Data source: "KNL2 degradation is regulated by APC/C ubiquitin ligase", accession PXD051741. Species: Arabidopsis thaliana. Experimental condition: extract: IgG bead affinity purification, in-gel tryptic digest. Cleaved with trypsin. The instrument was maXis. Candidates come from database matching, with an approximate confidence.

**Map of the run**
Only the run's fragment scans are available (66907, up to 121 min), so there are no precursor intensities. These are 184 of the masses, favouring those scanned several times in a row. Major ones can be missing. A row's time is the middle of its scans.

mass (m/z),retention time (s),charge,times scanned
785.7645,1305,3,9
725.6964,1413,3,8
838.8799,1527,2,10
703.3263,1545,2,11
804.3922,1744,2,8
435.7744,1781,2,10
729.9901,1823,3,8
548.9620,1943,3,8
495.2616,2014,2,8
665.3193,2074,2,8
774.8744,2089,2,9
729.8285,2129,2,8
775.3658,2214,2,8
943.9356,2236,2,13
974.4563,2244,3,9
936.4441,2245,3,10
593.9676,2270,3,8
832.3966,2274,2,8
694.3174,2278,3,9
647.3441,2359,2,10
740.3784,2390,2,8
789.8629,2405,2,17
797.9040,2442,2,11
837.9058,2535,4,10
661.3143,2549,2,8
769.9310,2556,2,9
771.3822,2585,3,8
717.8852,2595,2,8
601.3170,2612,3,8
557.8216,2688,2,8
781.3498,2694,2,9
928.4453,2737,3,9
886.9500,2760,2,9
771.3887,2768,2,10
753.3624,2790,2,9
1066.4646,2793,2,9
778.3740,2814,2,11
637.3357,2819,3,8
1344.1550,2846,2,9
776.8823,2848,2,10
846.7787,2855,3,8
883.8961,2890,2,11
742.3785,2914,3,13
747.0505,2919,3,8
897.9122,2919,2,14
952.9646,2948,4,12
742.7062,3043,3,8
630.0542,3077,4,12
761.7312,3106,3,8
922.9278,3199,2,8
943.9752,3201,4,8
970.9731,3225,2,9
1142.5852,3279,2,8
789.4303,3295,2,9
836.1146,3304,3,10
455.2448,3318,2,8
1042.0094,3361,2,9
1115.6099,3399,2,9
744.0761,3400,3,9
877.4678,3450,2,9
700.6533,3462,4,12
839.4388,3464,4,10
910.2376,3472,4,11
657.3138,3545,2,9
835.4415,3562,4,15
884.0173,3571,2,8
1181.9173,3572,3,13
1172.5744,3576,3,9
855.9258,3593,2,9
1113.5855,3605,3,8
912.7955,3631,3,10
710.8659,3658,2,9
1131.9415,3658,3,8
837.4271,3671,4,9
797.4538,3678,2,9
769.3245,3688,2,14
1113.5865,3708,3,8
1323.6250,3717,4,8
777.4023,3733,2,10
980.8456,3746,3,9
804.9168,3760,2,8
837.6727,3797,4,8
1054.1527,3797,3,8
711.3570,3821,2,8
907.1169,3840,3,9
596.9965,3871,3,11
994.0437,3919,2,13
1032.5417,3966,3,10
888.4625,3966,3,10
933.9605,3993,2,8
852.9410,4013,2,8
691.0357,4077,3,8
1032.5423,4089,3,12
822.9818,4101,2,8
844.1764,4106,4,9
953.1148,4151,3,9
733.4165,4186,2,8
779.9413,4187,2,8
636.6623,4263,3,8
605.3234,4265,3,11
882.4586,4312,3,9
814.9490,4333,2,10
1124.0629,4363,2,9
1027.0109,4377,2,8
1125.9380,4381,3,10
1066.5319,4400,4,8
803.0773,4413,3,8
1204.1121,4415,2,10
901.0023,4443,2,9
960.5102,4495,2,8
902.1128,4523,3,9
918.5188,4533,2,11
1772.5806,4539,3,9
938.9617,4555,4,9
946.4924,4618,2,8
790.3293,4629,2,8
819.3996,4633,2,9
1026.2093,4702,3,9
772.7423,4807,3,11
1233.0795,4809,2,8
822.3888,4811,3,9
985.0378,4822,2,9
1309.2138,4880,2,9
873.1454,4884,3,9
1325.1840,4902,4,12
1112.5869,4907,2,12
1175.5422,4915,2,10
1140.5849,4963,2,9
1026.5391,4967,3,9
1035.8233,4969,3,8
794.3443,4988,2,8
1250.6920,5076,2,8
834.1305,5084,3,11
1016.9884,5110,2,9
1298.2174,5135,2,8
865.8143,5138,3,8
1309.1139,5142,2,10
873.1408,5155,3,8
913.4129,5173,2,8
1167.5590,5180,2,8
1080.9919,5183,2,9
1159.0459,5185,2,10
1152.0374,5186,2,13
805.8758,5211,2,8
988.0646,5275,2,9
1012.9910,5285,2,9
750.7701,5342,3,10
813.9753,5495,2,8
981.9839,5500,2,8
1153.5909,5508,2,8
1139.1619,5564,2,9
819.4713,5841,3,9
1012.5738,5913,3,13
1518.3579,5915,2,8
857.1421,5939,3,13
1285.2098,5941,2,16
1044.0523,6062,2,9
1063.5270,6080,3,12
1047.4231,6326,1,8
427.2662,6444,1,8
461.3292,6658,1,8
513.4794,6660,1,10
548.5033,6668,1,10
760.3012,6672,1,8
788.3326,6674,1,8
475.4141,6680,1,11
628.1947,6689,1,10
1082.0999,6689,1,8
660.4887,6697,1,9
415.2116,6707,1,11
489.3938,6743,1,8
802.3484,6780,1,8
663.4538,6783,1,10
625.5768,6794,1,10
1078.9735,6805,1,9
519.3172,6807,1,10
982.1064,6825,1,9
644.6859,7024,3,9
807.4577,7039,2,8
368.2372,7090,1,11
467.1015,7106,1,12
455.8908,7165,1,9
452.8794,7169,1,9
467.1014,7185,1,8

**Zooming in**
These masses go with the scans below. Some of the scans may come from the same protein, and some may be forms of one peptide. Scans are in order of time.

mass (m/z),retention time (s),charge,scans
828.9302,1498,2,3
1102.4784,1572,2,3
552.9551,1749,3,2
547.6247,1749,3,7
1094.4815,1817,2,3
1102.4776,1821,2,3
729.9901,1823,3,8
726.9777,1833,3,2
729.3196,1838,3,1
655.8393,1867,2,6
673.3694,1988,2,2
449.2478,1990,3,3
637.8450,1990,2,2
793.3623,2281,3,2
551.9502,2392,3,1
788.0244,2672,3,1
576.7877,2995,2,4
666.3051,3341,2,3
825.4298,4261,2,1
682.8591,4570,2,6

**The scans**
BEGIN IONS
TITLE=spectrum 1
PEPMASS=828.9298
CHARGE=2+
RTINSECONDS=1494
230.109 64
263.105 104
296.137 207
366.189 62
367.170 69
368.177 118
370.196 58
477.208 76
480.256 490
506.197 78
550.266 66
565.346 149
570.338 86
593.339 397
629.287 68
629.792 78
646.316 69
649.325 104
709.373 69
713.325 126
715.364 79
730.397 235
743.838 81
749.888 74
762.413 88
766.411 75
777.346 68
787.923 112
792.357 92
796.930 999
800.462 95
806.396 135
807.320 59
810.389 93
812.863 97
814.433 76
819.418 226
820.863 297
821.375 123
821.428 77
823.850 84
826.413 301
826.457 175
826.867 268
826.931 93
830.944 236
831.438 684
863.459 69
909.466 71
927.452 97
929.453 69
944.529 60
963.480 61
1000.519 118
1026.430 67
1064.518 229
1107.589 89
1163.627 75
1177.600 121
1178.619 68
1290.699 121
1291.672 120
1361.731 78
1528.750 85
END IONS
Assignments: {"296.137": "b3", "367.170": "b4", "480.256": "b5", "550.266": "y5", "565.346": "a6", "593.339": "b6", "649.325": "y6-CH4SO", "713.325": "y6", "730.397": "b7", "749.888": "y13++", "762.413": "y7-CH4SO", "796.930": "p-CH4SO++", "826.413": "y7", "831.438": "b8", "863.459": "y8-CH4SO", "927.452": "y8", "944.529": "b9", "1000.519": "y9-CH4SO", "1064.518": "y9", "1107.589": "b10", "1177.600": "y10", "1290.699": "y11", "1361.731": "y12"}
Top hit: TGHALLHTLYGQAM[Oxidation]K - almost certain, 99%
From: Succinate dehydrogenase [ubiquinone] flavoprotein subunit 1, mitochondrial (SDH1-1, O82663) (or a close relative)

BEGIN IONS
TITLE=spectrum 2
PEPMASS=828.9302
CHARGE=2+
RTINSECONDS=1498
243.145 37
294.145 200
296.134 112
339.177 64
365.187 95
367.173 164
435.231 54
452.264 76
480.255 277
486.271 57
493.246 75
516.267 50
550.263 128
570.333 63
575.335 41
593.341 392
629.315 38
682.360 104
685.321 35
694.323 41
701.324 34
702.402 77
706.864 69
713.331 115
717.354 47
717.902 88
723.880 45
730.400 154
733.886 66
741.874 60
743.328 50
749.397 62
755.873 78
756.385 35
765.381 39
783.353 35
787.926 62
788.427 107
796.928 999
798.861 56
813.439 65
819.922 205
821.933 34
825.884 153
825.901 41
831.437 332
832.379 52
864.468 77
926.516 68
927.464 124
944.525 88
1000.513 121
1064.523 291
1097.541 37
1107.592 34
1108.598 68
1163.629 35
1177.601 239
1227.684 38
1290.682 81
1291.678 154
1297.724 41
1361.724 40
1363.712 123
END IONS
The same precursor as scan 1 and at about the same time. Recurring here: scan 1's b10, y5, y6, y8, y9, y10, y11 and y12.
Assignments: {"294.145": "y2", "296.134": "b3", "339.177": "a4", "365.187": "y3", "367.173": "b4", "452.264": "a5", "480.255": "b5", "493.246": "y4", "550.263": "y5", "575.335": "b6-H2O", "593.341": "b6", "682.360": "b13++", "702.402": "a7", "713.331": "y6", "730.400": "b7", "755.873": "b14++", "796.928": "p-CH4SO++", "813.439": "b8-H2O", "819.922": "p-H2O++", "831.437": "b8", "926.516": "b9-H2O", "927.464": "y8", "944.525": "b9", "1064.523": "y9", "1107.592": "b10", "1177.601": "y10", "1290.682": "y11", "1297.724": "y12-CH4SO", "1361.724": "y12", "1363.712": "b13"}
Top hit: TGHALLHTLYGQAM[Oxidation]K - almost certain, 99%
From: Succinate dehydrogenase [ubiquinone] flavoprotein subunit 1, mitochondrial (SDH1-1, O82663) (or a close relative)

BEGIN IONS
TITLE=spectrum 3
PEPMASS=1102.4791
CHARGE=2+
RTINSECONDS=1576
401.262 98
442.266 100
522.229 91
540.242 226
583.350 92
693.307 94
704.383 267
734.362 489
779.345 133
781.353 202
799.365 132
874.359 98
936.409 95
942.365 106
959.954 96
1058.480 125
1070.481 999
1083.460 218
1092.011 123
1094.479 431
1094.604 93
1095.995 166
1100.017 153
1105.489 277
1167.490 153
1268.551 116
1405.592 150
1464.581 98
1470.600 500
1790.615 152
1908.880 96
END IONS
Assignments: {"522.229": "b5-H2O", "540.242": "b5", "734.362": "y7", "781.353": "b8-H2O", "799.365": "b8", "936.409": "b9", "1070.481": "p-CH4SO++", "1167.490": "y11", "1268.551": "y12", "1405.592": "y13", "1470.600": "b14"}
Top hit: AYFSATSAHTC[Carbamidomethyl]TGDGNAM[Oxidation]VAR - highly likely, 90%
From: Succinate dehydrogenase [ubiquinone] flavoprotein subunit 1, mitochondrial (SDH1-1, O82663) (or a close relative)

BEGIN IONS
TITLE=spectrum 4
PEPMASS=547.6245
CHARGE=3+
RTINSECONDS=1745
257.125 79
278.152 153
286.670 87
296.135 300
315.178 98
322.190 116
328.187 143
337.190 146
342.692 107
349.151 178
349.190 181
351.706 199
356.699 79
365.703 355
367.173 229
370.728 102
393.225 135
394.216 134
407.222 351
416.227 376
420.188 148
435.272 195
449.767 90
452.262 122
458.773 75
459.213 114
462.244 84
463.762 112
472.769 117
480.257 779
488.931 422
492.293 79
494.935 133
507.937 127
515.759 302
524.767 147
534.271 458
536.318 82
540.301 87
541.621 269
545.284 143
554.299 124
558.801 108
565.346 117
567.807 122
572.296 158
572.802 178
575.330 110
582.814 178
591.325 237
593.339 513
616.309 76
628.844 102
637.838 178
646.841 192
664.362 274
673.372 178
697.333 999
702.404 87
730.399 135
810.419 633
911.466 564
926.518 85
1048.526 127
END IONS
Against scan 1, this peptide measures about 15.99 Da lighter. The peaks in common include scan 1's b3, b4, b5, b6 and b7. Shifted by that mass: that scan's y5 to 534.271, y6 to 697.333, y7 to 810.419, y8 to 911.466, y9 to 1048.526.
Assignments: {"257.125": "int(GQA)", "278.152": "y2", "296.135": "b3", "322.190": "int(HAL)", "349.151": "int(YGQ)", "349.190": "y3", "356.699": "b7-H2O++", "365.703": "b7++", "367.173": "b4", "407.222": "b8-H2O++", "416.227": "b8++", "420.188": "int(YGQA)", "435.272": "int(HALL)", "452.262": "a5", "462.244": "b5-H2O", "463.762": "b9-H2O++", "472.769": "b9++", "480.257": "b5", "494.935": "y13+++", "515.759": "y9-H2O++", "524.767": "y9++", "534.271": "y5", "541.621": "p-H2O+++", "554.299": "b10++", "565.346": "a6", "575.330": "b6-H2O", "582.814": "b11++", "593.339": "b6", "628.844": "y11-H2O++", "646.841": "b12++", "664.362": "y12-H2O++", "673.372": "y12++", "697.333": "y6", "702.404": "a7", "730.399": "b7", "810.419": "y7", "911.466": "y8", "926.518": "b9-H2O", "1048.526": "y9"}
Top hit: TGHALLHTLYGQAMK - almost certain, 99%
From: Succinate dehydrogenase [ubiquinone] flavoprotein subunit 1, mitochondrial (SDH1-1, O82663) (or a close relative)

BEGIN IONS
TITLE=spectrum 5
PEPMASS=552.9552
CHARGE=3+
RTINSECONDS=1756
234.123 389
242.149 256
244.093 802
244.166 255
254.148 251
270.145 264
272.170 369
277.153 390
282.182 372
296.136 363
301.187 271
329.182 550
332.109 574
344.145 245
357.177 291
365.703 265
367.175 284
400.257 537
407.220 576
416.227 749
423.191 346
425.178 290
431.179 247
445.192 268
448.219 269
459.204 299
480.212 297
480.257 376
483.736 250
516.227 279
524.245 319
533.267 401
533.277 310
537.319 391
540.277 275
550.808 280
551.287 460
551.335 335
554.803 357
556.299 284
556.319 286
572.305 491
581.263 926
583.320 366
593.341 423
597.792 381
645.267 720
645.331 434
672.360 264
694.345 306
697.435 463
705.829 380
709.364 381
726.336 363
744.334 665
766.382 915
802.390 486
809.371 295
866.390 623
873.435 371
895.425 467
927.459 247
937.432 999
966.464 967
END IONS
Same neutral mass as scan 1, in a different charge state, but 4 min later. Shared peaks include that scan's b3, b4, b5, b6 and y8.
Assignments: {"296.136": "b3", "301.187": "y3-CH4SO", "365.703": "b7++", "367.175": "b4", "407.220": "b8-H2O++", "416.227": "b8++", "480.257": "b5", "524.245": "y9-NH3++", "593.341": "b6", "672.360": "y12-H2O++", "927.459": "y8"}
Top hit: TGHALLHTLYGQAM[Oxidation]K - highly likely, 90%
From: Succinate dehydrogenase [ubiquinone] flavoprotein subunit 1, mitochondrial (SDH1-1, O82663) (or a close relative)

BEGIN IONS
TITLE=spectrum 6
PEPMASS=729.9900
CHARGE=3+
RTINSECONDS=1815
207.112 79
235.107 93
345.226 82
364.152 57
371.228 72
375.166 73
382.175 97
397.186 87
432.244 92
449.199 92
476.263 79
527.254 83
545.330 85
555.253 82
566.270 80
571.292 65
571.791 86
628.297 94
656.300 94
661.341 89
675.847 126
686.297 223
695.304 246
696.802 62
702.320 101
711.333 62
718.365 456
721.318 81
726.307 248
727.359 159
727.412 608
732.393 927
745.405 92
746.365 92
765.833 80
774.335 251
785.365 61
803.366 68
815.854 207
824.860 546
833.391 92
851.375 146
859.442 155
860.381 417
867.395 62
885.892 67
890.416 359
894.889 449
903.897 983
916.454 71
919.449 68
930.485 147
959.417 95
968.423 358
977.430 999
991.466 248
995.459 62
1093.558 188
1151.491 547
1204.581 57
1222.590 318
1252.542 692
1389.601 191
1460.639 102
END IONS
Against scan 3, this peptide measures about 16.00 Da lighter. Moved by the same mass: scan 3's y7 to 718.365, y11 to 1151.491, y12 to 1252.542, y13 to 1389.601.
Assignments: {"207.112": "a2", "235.107": "b2", "345.226": "y3", "382.175": "b3", "397.186": "int(TSAH)", "476.263": "y4", "661.341": "y6", "686.297": "y13-H2O++", "695.304": "y13++", "718.365": "y7", "765.833": "y15-NH3++", "774.335": "y15++", "815.854": "y16-H2O++", "824.860": "y16++", "833.391": "y8", "851.375": "y17-H2O++", "860.381": "y17++", "890.416": "y9", "894.889": "y18-H2O++", "903.897": "y18++", "968.423": "y19-H2O++", "977.430": "y19++", "991.466": "y10", "1151.491": "y11", "1252.542": "y12", "1389.601": "y13", "1460.639": "y14"}
Top hit: AYFSATSAHTC[Carbamidomethyl]TGDGNAMVAR - almost certain, 99%
From: Succinate dehydrogenase [ubiquinone] flavoprotein subunit 1, mitochondrial (SDH1-1, O82663) (or a close relative)

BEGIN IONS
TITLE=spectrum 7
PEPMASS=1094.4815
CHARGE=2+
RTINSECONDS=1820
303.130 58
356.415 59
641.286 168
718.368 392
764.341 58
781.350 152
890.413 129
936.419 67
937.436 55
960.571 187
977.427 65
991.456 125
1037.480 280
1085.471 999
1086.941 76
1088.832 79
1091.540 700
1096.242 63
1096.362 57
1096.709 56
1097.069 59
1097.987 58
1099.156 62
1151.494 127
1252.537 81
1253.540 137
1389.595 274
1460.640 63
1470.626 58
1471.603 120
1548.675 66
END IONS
The same neutral mass as scan 6, at another charge and at about the same time. Recurring here: scan 6's y7, y9, y10, y11, y12, y13, y14 and y19++.
Assignments: {"641.286": "b6", "718.368": "y7", "781.350": "b8-H2O", "890.413": "y9", "936.419": "b9", "977.427": "y19++", "991.456": "y10", "1037.480": "b10", "1085.471": "p-H2O++", "1151.494": "y11", "1252.537": "y12", "1389.595": "y13", "1460.640": "y14"}
Top hit: AYFSATSAHTC[Carbamidomethyl]TGDGNAMVAR - highly likely, 90%
From: Succinate dehydrogenase [ubiquinone] flavoprotein subunit 1, mitochondrial (SDH1-1, O82663) (or a close relative)

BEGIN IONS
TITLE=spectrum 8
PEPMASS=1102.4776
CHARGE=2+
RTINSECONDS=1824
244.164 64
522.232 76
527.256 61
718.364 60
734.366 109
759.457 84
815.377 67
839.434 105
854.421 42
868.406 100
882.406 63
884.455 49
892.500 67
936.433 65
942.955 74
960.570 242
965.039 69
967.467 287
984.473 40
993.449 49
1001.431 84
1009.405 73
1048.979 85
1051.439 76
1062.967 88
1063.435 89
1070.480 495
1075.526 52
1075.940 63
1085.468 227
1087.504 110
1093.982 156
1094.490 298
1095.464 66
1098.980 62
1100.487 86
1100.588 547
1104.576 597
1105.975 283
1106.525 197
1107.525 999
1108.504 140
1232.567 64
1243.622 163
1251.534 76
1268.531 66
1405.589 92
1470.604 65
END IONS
Same precursor as scan 3, but 4 min later. Shared peaks include scan 3's b14, y7, y12 and y13.
Assignments: {"522.232": "b5-H2O", "734.366": "y7", "936.433": "b9", "1070.480": "p-CH4SO++", "1093.982": "p-NH3++", "1094.490": "p-NH3++ 13C", "1251.534": "y12-NH3", "1268.531": "y12", "1405.589": "y13", "1470.604": "b14"}
Top hit: AYFSATSAHTC[Carbamidomethyl]TGDGNAM[Oxidation]VAR - about even, 60%; else none of these - about even, 40%
From: Succinate dehydrogenase [ubiquinone] flavoprotein subunit 1, mitochondrial (SDH1-1, O82663) (or a close relative), if the peptide is right

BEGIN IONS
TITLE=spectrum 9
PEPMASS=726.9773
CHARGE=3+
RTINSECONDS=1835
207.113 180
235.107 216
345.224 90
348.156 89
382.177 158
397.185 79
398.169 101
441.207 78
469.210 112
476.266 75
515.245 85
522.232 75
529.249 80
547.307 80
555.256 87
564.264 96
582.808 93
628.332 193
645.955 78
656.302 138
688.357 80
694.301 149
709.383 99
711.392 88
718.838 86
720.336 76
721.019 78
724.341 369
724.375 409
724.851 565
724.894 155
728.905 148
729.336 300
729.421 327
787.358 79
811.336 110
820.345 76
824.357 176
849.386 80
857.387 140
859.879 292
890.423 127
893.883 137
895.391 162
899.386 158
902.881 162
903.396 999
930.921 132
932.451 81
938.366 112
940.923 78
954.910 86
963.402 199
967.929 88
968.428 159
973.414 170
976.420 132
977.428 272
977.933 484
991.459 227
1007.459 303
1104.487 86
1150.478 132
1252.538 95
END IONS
Assignments: {"207.113": "a2", "235.107": "b2", "345.224": "y3", "382.177": "b3", "469.210": "b4", "476.266": "y4", "522.232": "b5-H2O", "547.307": "y5", "811.336": "y16-H2O++", "820.345": "y16++", "890.423": "y9", "899.386": "y18++", "991.459": "y10"}
Top hit: AYFSATSAHTC[Trioxidation]TGDGNAMVAR - less likely, 35%; else none of these - more likely than not, 65%
From: Succinate dehydrogenase [ubiquinone] flavoprotein subunit 1, mitochondrial (SDH1-1, O82663) (or a close relative), if the peptide is right

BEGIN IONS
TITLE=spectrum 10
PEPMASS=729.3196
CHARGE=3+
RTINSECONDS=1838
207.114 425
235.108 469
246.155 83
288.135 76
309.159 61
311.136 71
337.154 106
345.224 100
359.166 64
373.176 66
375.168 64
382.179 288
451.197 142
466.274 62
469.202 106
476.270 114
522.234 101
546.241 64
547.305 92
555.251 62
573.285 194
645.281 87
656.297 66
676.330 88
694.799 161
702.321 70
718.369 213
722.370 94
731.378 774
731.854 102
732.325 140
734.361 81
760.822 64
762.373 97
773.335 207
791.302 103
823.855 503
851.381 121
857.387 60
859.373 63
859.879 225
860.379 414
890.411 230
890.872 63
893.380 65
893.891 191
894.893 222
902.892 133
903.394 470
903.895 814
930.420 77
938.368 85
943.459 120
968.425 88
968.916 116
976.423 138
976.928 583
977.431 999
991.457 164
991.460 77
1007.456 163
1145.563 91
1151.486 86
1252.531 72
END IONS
Assignments: {"207.114": "a2", "235.108": "b2", "246.155": "y2", "345.224": "y3", "382.179": "b3", "451.197": "b4-H2O", "469.202": "b4", "476.270": "y4", "522.234": "b5-H2O", "547.305": "y5", "718.369": "y7", "773.335": "y15++", "823.855": "y16++", "859.373": "y17++", "890.411": "y9", "893.891": "y18-H2O++", "902.892": "y18++", "976.423": "y19++", "991.460": "y10", "1151.486": "y11"}
Top hit: AYFSATSAH[Oxidation]T[Dehydrated]C[Carbamidomethyl]TGDGNAMVAR - less likely, 35%; else none of these - more likely than not, 65%
From: Succinate dehydrogenase [ubiquinone] flavoprotein subunit 1, mitochondrial (SDH1-1, O82663) (or a close relative), if the peptide is right

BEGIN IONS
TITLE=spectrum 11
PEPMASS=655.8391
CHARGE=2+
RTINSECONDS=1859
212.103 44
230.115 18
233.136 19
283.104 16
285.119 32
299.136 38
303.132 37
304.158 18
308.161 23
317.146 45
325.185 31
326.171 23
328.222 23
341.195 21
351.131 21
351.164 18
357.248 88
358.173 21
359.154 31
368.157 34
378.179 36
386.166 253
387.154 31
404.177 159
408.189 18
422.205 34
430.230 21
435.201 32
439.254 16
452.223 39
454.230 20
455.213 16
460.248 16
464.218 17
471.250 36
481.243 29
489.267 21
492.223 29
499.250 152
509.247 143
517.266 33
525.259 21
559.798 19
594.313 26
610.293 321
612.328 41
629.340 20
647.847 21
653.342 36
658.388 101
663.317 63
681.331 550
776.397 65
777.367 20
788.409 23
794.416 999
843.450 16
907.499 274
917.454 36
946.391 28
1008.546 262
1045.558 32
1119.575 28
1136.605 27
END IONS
Assignments: {"212.103": "int(QT-H2O)", "230.115": "int(QT)", "285.119": "b3-H2O", "299.136": "int(SQT-H2O)", "303.132": "b3", "317.146": "int(SQT)", "328.222": "int(TIL)", "378.179": "y3-NH3", "386.166": "b4-H2O", "387.154": "b4-NH3", "404.177": "b4", "430.230": "int(SQTI)", "435.201": "y4-NH3", "452.223": "y4", "489.267": "a5", "492.223": "y5-NH3", "499.250": "b5-H2O", "509.247": "y5", "517.266": "b5", "559.798": "y11-H2O++", "610.293": "y6", "612.328": "y12++", "663.317": "y7-H2O", "681.331": "y7", "776.397": "y8-H2O", "794.416": "y8", "907.499": "y9", "1008.546": "y10", "1119.575": "y11-NH3", "1136.605": "y11"}
Top hit: SSQTILATGGYGR - almost certain, 99%
From: Succinate dehydrogenase [ubiquinone] flavoprotein subunit 1, mitochondrial (SDH1-1, O82663)

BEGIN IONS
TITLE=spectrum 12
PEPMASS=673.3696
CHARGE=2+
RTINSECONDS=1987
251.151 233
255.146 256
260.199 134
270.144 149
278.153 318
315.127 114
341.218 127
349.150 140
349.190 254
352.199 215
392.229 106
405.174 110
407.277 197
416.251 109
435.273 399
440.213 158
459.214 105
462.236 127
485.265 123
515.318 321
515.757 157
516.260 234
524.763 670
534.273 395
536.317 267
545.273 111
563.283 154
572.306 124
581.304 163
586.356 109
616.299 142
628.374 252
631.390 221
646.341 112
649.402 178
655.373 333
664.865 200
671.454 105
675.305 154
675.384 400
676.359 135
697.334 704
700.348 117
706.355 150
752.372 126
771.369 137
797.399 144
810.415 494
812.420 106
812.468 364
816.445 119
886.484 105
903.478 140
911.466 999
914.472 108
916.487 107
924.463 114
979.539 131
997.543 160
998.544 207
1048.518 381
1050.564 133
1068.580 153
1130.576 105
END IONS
Against scan 4, this peptide measures about 295.13 Da lighter. Recurring here: scan 4's y2, y3, y5, y6, y7, y8, y9 and y9++. Shifted by that mass: that scan's b7 to 435.273 (b4 here).
Assignments: {"251.151": "int(LH)", "278.153": "y2", "349.150": "int(YGQ)", "349.190": "y3", "352.199": "int(LHT)", "407.277": "a4", "435.273": "b4", "462.236": "int(LYGQ)", "515.757": "y9-H2O++", "516.260": "y9-NH3++", "524.763": "y9++", "534.273": "y5", "536.317": "b5", "572.306": "y10-H2O++", "581.304": "y10++", "631.390": "b6-H2O", "649.402": "b6", "664.865": "p-NH3++", "697.334": "y6", "810.415": "y7", "812.468": "b7", "911.466": "y8", "979.539": "b9-H2O", "997.543": "b9", "1048.518": "y9", "1050.564": "b10-H2O", "1068.580": "b10"}
Top hit: ALLHTLYGQAMK - almost certain, 99%
From: Succinate dehydrogenase [ubiquinone] flavoprotein subunit 1, mitochondrial (SDH1-1, O82663) (or a close relative)

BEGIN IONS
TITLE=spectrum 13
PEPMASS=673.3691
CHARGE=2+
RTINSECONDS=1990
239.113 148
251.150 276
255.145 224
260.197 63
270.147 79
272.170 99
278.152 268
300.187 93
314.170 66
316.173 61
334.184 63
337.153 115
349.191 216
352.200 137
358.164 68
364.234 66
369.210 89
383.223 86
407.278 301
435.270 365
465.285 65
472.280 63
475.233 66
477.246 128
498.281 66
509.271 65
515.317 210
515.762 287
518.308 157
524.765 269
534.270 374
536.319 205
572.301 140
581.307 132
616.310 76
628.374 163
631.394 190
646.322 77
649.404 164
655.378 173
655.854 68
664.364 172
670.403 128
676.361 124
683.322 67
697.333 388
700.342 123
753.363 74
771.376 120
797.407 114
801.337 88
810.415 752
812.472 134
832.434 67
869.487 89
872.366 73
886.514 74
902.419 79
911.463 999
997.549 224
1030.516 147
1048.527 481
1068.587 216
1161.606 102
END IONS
The same precursor as scan 12 and at about the same time. Shared peaks include that scan's y3, y5, y6, y7, y8, y9, y9++ and y10++.
Assignments: {"239.113": "int(HT)", "251.150": "int(LH)", "278.152": "y2", "349.191": "y3", "352.200": "int(LHT)", "364.234": "int(LLH)", "407.278": "a4", "435.270": "b4", "465.285": "int(LLHT)", "477.246": "y4", "515.762": "y9-H2O++", "518.308": "b5-H2O", "524.765": "y9++", "534.270": "y5", "536.319": "b5", "572.301": "y10-H2O++", "581.307": "y10++", "631.394": "b6-H2O", "649.404": "b6", "664.364": "p-H2O++", "697.333": "y6", "810.415": "y7", "812.472": "b7", "869.487": "b8", "911.463": "y8", "997.549": "b9", "1030.516": "y9-H2O", "1048.527": "y9", "1068.587": "b10", "1161.606": "y10"}
Top hit: ALLHTLYGQAMK - almost certain, 99%
From: Succinate dehydrogenase [ubiquinone] flavoprotein subunit 1, mitochondrial (SDH1-1, O82663) (or a close relative)

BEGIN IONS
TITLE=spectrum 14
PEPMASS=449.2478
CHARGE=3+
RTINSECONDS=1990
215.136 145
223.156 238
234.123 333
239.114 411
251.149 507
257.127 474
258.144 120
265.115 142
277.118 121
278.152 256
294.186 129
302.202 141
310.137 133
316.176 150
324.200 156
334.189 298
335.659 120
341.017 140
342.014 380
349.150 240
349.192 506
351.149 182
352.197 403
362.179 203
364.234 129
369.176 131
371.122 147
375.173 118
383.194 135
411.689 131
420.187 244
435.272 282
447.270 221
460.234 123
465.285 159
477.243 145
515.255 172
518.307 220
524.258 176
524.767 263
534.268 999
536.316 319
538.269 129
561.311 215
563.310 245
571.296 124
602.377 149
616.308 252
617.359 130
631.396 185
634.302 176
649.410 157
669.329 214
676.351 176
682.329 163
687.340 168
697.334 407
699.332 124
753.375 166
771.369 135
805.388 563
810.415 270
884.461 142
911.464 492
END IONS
Same neutral mass as scan 13, in a different charge state and at about the same time. Shared peaks include that scan's y2, y3, y4, y5, y6, y7, y8 and y9++.
Assignments: {"278.152": "y2", "334.189": "int(LHT-H2O)", "349.150": "int(YGQ)", "349.192": "y3", "352.197": "int(LHT)", "364.234": "int(LLH)", "420.187": "int(YGQA)", "435.272": "b4", "477.243": "y4", "518.307": "b5-H2O", "524.767": "y9++", "534.268": "y5", "536.316": "b5", "631.396": "b6-H2O", "649.410": "b6", "697.334": "y6", "810.415": "y7", "911.464": "y8"}
Top hit: ALLHTLYGQAMK - almost certain, 99%
From: Succinate dehydrogenase [ubiquinone] flavoprotein subunit 1, mitochondrial (SDH1-1, O82663) (or a close relative)

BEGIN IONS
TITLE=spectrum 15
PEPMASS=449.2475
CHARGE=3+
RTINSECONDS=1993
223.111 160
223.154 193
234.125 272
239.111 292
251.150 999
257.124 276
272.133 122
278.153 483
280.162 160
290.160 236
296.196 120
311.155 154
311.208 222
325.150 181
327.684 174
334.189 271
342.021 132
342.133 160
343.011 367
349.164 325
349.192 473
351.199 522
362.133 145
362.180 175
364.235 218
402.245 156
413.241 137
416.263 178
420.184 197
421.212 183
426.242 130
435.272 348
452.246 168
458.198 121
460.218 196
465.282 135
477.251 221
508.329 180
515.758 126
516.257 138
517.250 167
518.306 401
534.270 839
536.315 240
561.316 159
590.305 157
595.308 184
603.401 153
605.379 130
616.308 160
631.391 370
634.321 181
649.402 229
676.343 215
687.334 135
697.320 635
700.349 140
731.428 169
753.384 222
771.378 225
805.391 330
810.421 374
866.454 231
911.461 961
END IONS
Same precursor as scan 14 and at about the same time. Shared peaks include that scan's b6, y2, y3, y4, y5, y6, y7 and y8.
Assignments: {"223.154": "int(LH-CO)", "239.111": "int(HT)", "251.150": "int(LH)", "257.124": "int(GQA)", "278.153": "y2", "349.164": "y6++", "349.192": "y3", "364.235": "int(LLH)", "420.184": "int(YGQA)", "426.242": "b8-H2O++", "435.272": "b4", "460.218": "y4-NH3", "465.282": "int(LLHT)", "477.251": "y4", "515.758": "y9-H2O++", "516.257": "y9-NH3++", "517.250": "y5-NH3", "518.306": "b5-H2O", "534.270": "y5", "536.315": "b5", "631.391": "b6-H2O", "649.402": "b6", "697.320": "y6", "810.421": "y7", "911.461": "y8"}
Top hit: ALLHTLYGQAMK - almost certain, 99%
From: Succinate dehydrogenase [ubiquinone] flavoprotein subunit 1, mitochondrial (SDH1-1, O82663) (or a close relative)

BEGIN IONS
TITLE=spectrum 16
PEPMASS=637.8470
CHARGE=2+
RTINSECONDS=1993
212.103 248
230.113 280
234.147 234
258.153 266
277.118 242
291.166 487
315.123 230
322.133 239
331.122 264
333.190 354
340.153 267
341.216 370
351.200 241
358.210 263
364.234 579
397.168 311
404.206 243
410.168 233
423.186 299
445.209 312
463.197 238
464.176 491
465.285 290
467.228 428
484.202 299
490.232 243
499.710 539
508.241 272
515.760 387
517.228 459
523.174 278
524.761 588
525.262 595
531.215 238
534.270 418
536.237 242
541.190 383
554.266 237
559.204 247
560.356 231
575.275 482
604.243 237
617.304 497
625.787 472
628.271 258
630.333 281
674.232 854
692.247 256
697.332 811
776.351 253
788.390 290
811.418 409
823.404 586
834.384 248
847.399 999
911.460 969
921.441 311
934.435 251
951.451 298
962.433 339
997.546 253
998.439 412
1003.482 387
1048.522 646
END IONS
Relative to scan 15, this peptide measures about 71.04 Da lighter. The peaks in common include that scan's y5, y6 and y8. Moved by the same mass: that scan's b4 to 364.234 (b3 here), b5 to 465.285 (b4 here).
Assignments: {"364.234": "b3", "465.285": "b4", "515.760": "y9-H2O++", "524.761": "y9++", "525.262": "y9++ 13C", "534.270": "y5", "560.356": "b5-H2O", "697.332": "y6", "911.460": "y8", "997.546": "b9", "1048.522": "y9"}
Top hit: LLHTLYGQAMK - almost certain, 99%
From: Succinate dehydrogenase [ubiquinone] flavoprotein subunit 1, mitochondrial (SDH1-1, O82663) (or a close relative)

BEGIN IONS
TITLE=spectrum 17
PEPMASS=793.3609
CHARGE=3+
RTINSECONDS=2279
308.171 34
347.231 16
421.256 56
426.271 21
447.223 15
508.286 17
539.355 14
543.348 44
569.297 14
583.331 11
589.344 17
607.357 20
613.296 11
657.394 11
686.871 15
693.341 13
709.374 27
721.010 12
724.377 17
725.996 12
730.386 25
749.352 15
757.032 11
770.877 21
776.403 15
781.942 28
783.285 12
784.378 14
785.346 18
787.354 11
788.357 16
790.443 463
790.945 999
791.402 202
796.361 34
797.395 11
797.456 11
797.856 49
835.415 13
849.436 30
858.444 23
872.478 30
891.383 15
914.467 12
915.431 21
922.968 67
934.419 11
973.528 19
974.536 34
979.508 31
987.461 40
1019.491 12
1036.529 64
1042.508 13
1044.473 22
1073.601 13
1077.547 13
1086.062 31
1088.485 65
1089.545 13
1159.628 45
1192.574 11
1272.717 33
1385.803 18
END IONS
Assignments: {"583.331": "y5", "693.341": "y12++", "725.996": "y20+++", "787.354": "p-H2O+++", "835.415": "y15++", "915.431": "y16++", "987.461": "y18++", "1088.485": "y9"}
Top hit: MASDGSC[Carbamidomethyl]QGVIALNM[Oxidation]EDGTLHR - more likely than not, 70%; else none of these - less likely, 30%
From: Succinate dehydrogenase [ubiquinone] flavoprotein subunit 1, mitochondrial (SDH1-1, O82663), if the peptide is right

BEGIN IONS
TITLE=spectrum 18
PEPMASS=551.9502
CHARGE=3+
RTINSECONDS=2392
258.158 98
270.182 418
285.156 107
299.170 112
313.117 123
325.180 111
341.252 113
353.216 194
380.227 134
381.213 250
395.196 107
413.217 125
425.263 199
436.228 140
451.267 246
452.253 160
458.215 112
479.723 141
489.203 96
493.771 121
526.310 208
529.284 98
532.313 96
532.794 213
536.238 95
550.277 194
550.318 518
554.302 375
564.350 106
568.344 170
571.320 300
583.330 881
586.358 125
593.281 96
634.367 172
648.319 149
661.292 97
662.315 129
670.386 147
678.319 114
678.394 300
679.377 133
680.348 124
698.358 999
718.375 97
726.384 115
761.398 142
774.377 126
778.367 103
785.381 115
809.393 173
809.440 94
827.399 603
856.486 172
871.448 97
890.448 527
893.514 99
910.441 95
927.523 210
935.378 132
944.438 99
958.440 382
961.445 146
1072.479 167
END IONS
Assignments: {"270.182": "int(GVI)", "285.156": "b3", "299.170": "int(ALN)", "380.227": "b4-H2O", "381.213": "b4-NH3", "425.263": "y3", "451.267": "b5-H2O", "452.253": "b5-NH3", "479.723": "y8++", "526.310": "y4", "564.350": "b6-H2O", "583.330": "y5", "593.281": "y10++", "678.394": "b7-H2O", "679.377": "b7-NH3", "680.348": "y6-H2O", "698.358": "y6", "809.393": "y7-H2O", "809.440": "b8-H2O", "827.399": "y7", "958.440": "y8", "1072.479": "y9"}
Top hit: QGVIALNMEDGTLHR - almost certain, 99%
From: Succinate dehydrogenase [ubiquinone] flavoprotein subunit 1, mitochondrial (SDH1-1, O82663) (or a close relative)

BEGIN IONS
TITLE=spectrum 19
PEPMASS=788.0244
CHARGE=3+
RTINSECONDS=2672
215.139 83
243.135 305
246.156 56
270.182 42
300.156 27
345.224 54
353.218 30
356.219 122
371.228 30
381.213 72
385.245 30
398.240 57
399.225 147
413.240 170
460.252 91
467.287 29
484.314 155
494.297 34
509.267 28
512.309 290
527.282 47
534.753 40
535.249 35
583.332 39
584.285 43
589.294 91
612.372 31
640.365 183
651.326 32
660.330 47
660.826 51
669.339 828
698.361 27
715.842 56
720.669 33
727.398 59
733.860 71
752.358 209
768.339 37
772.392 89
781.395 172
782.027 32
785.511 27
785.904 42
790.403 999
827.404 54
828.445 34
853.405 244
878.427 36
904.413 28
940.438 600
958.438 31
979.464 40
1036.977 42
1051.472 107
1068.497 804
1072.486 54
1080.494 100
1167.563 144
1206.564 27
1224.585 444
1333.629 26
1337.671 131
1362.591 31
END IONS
Against scan 18, the neutral mass is about 708.22 Da heavier. Recurring here: scan 18's y5, y6, y7, y8 and y9.
Assignments: {"583.332": "y5", "584.285": "y10-H2O++", "698.361": "y6", "720.669": "y20+++", "782.027": "p-H2O+++", "827.404": "y7", "940.438": "y8-H2O", "958.438": "y8", "979.464": "y18++", "1036.977": "y19++", "1072.486": "y9", "1080.494": "y20++", "1167.563": "y10-H2O"}
Top hit: MASDGSC[Carbamidomethyl]QGVIALNMEDGTLHR - highly likely, 90%
From: Succinate dehydrogenase [ubiquinone] flavoprotein subunit 1, mitochondrial (SDH1-1, O82663)

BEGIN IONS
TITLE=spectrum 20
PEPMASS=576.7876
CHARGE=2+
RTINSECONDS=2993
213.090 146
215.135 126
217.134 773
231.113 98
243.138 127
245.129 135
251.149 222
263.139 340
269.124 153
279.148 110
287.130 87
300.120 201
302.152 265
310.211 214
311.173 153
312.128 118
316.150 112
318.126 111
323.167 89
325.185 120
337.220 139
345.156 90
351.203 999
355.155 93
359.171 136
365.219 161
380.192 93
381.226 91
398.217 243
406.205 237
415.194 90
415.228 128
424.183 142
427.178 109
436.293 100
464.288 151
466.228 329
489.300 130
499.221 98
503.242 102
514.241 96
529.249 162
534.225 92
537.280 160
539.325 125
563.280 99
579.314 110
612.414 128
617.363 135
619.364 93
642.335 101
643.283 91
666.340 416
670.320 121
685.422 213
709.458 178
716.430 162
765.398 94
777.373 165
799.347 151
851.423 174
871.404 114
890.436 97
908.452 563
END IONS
Assignments: {"217.134": "a2", "245.129": "b2", "302.152": "b3", "316.150": "int(SLD)", "351.203": "y3", "359.171": "b4", "466.228": "y4", "579.314": "y5", "666.340": "y6", "670.320": "b7-NH3", "777.373": "y7-NH3", "851.423": "y8", "890.436": "y9-H2O", "908.452": "y9"}
Top hit: [Delta:H(2)C(2)]-AFGGQSLDFGK - highly likely, 85%; else none of these - less likely, 15%
From: Succinate dehydrogenase [ubiquinone] flavoprotein subunit 1, mitochondrial (SDH1-1, O82663)

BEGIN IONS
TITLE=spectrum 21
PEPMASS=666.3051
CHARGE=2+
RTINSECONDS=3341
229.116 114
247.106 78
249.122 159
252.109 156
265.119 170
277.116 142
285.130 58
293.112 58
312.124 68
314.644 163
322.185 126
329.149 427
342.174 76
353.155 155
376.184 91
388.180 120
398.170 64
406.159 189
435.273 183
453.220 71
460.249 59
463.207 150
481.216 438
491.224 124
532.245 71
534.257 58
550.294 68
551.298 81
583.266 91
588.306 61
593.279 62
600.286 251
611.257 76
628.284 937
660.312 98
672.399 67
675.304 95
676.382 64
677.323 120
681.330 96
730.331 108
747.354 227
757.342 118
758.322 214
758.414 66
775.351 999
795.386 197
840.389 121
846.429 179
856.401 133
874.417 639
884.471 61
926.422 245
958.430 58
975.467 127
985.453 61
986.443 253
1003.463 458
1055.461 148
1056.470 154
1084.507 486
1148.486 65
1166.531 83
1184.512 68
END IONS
Assignments: {"229.116": "int(VE)", "252.109": "b2", "265.119": "int(EY-CO)", "293.112": "int(EY)", "314.644": "b5++", "329.149": "y2", "353.155": "b3", "376.184": "int(FVE)", "388.180": "b6++", "453.220": "a4", "463.207": "b4-H2O", "481.216": "b4", "491.224": "int(NTQF)", "600.286": "a5", "611.257": "b5-NH3", "628.284": "b5", "747.354": "a6", "757.342": "b6-H2O", "758.322": "b6-NH3", "775.351": "b6", "846.429": "a7", "856.401": "b7-H2O", "874.417": "b7", "975.467": "a8", "985.453": "b8-H2O", "986.443": "b8-NH3", "1003.463": "b8", "1166.531": "b9"}
Top hit: HNTQFFVEYF - almost certain, 99%
From: Succinate dehydrogenase [ubiquinone] flavoprotein subunit 1, mitochondrial (SDH1-1, O82663) (or a close relative)

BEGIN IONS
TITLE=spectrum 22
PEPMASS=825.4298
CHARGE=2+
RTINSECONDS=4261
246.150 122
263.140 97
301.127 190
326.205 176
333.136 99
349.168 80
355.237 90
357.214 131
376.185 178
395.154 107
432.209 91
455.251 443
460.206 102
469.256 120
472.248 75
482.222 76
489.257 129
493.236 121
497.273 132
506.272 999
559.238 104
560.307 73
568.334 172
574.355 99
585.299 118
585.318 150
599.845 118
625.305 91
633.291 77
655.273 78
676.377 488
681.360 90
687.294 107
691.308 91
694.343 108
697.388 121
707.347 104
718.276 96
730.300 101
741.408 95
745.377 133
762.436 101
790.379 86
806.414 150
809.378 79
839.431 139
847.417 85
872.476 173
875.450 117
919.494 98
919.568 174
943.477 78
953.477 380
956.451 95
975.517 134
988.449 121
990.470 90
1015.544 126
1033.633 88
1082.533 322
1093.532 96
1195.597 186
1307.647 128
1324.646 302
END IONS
Assignments: {"326.205": "b3", "455.251": "b4", "506.272": "y4", "568.334": "b5", "676.377": "y6", "697.388": "b6", "839.431": "y7", "953.477": "y8", "1082.533": "y9", "1195.597": "y10", "1307.647": "y11-NH3", "1324.646": "y11"}
Top hit: [Acetyl]-AVIELENYGLPFSR - highly likely, 90%
From: Succinate dehydrogenase [ubiquinone] flavoprotein subunit 1, mitochondrial (SDH1-1, O82663) (or a close relative)

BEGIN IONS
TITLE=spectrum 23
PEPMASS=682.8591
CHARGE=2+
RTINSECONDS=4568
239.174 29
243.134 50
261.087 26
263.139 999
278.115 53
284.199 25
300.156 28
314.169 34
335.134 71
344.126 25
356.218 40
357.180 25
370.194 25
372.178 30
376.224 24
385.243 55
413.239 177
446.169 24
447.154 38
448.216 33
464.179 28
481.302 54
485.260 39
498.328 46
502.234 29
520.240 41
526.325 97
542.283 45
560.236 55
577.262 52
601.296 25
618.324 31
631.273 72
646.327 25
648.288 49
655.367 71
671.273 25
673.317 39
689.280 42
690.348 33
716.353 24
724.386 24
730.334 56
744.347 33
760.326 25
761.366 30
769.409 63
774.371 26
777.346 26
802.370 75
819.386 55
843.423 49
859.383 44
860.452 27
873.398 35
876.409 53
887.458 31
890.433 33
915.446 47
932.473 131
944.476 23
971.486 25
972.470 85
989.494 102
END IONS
Assignments: {"243.134": "int(IE)", "263.139": "y2", "278.115": "int(NY)", "284.199": "b3", "335.134": "int(NYG)", "356.218": "int(IEL)", "357.180": "int(LEN)", "372.178": "int(ELE)", "376.224": "y3", "385.243": "a4", "413.239": "b4", "448.216": "int(NYGL)", "464.179": "int(ENYG)", "485.260": "int(IELE)", "498.328": "a5", "520.240": "int(LENY)", "526.325": "b5", "655.367": "b6", "769.409": "b7", "915.446": "b8-NH3", "932.473": "b8", "971.486": "b9-H2O", "972.470": "b9-NH3", "989.494": "b9"}
Top hit: AVIELENYGLPF - almost certain, 99%
From: Succinate dehydrogenase [ubiquinone] flavoprotein subunit 1, mitochondrial (SDH1-1, O82663) (or a close relative)

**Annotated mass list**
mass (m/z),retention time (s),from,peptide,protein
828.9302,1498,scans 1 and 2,TGHALLHTLYGQAM[Oxidation]K,SDH1-1 (or a close relative)
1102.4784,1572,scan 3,AYFSATSAHTC[Carbamidomethyl]TGDGNAM[Oxidation]VAR,SDH1-1 (or a close relative)
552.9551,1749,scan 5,TGHALLHTLYGQAM[Oxidation]K,SDH1-1 (or a close relative)
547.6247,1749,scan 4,TGHALLHTLYGQAMK,SDH1-1 (or a close relative)
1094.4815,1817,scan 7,AYFSATSAHTC[Carbamidomethyl]TGDGNAMVAR,SDH1-1 (or a close relative)
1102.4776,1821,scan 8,AYFSATSAHTC[Carbamidomethyl]TGDGNAM[Oxidation]VAR (uncertain),"SDH1-1 (or a close relative), if the peptide is right"
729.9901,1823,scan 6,AYFSATSAHTC[Carbamidomethyl]TGDGNAMVAR,SDH1-1 (or a close relative)
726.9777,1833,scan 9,AYFSATSAHTC[Trioxidation]TGDGNAMVAR (only a guess),"SDH1-1 (or a close relative), if the peptide is right"
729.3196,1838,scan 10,AYFSATSAH[Oxidation]T[Dehydrated]C[Carbamidomethyl]TGDGNAMVAR (only a guess),"SDH1-1 (or a close relative), if the peptide is right"
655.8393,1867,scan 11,SSQTILATGGYGR,SDH1-1
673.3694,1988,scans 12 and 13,ALLHTLYGQAMK,SDH1-1 (or a close relative)
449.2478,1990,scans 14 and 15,ALLHTLYGQAMK,SDH1-1 (or a close relative)
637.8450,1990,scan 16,LLHTLYGQAMK,SDH1-1 (or a close relative)
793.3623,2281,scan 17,MASDGSC[Carbamidomethyl]QGVIALNM[Oxidation]EDGTLHR (uncertain),"SDH1-1, if the peptide is right"
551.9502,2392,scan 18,QGVIALNMEDGTLHR,SDH1-1 (or a close relative)
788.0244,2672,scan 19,MASDGSC[Carbamidomethyl]QGVIALNMEDGTLHR,SDH1-1
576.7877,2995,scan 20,[Delta:H(2)C(2)]-AFGGQSLDFGK,SDH1-1
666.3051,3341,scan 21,HNTQFFVEYF,SDH1-1 (or a close relative)
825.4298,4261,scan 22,[Acetyl]-AVIELENYGLPFSR,SDH1-1 (or a close relative)
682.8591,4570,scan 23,AVIELENYGLPF,SDH1-1 (or a close relative)

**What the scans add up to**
- Scans 1, 2, 3, 4, 5, 6, 7, 11, 12, 13, 14, 15, 16, 18, 19, 20, 21, 22 and 23: 11 peptides of Succinate dehydrogenase [ubiquinone] flavoprotein subunit 1, mitochondrial (SDH1-1, O82663). These scans cover residues 137-150, 160-170, 184-208, 214-235 and 238-271 of its 634 residues. 8 of the peptides could also come from a close relative. Scans 8, 9, 10 and 17 may belong here too.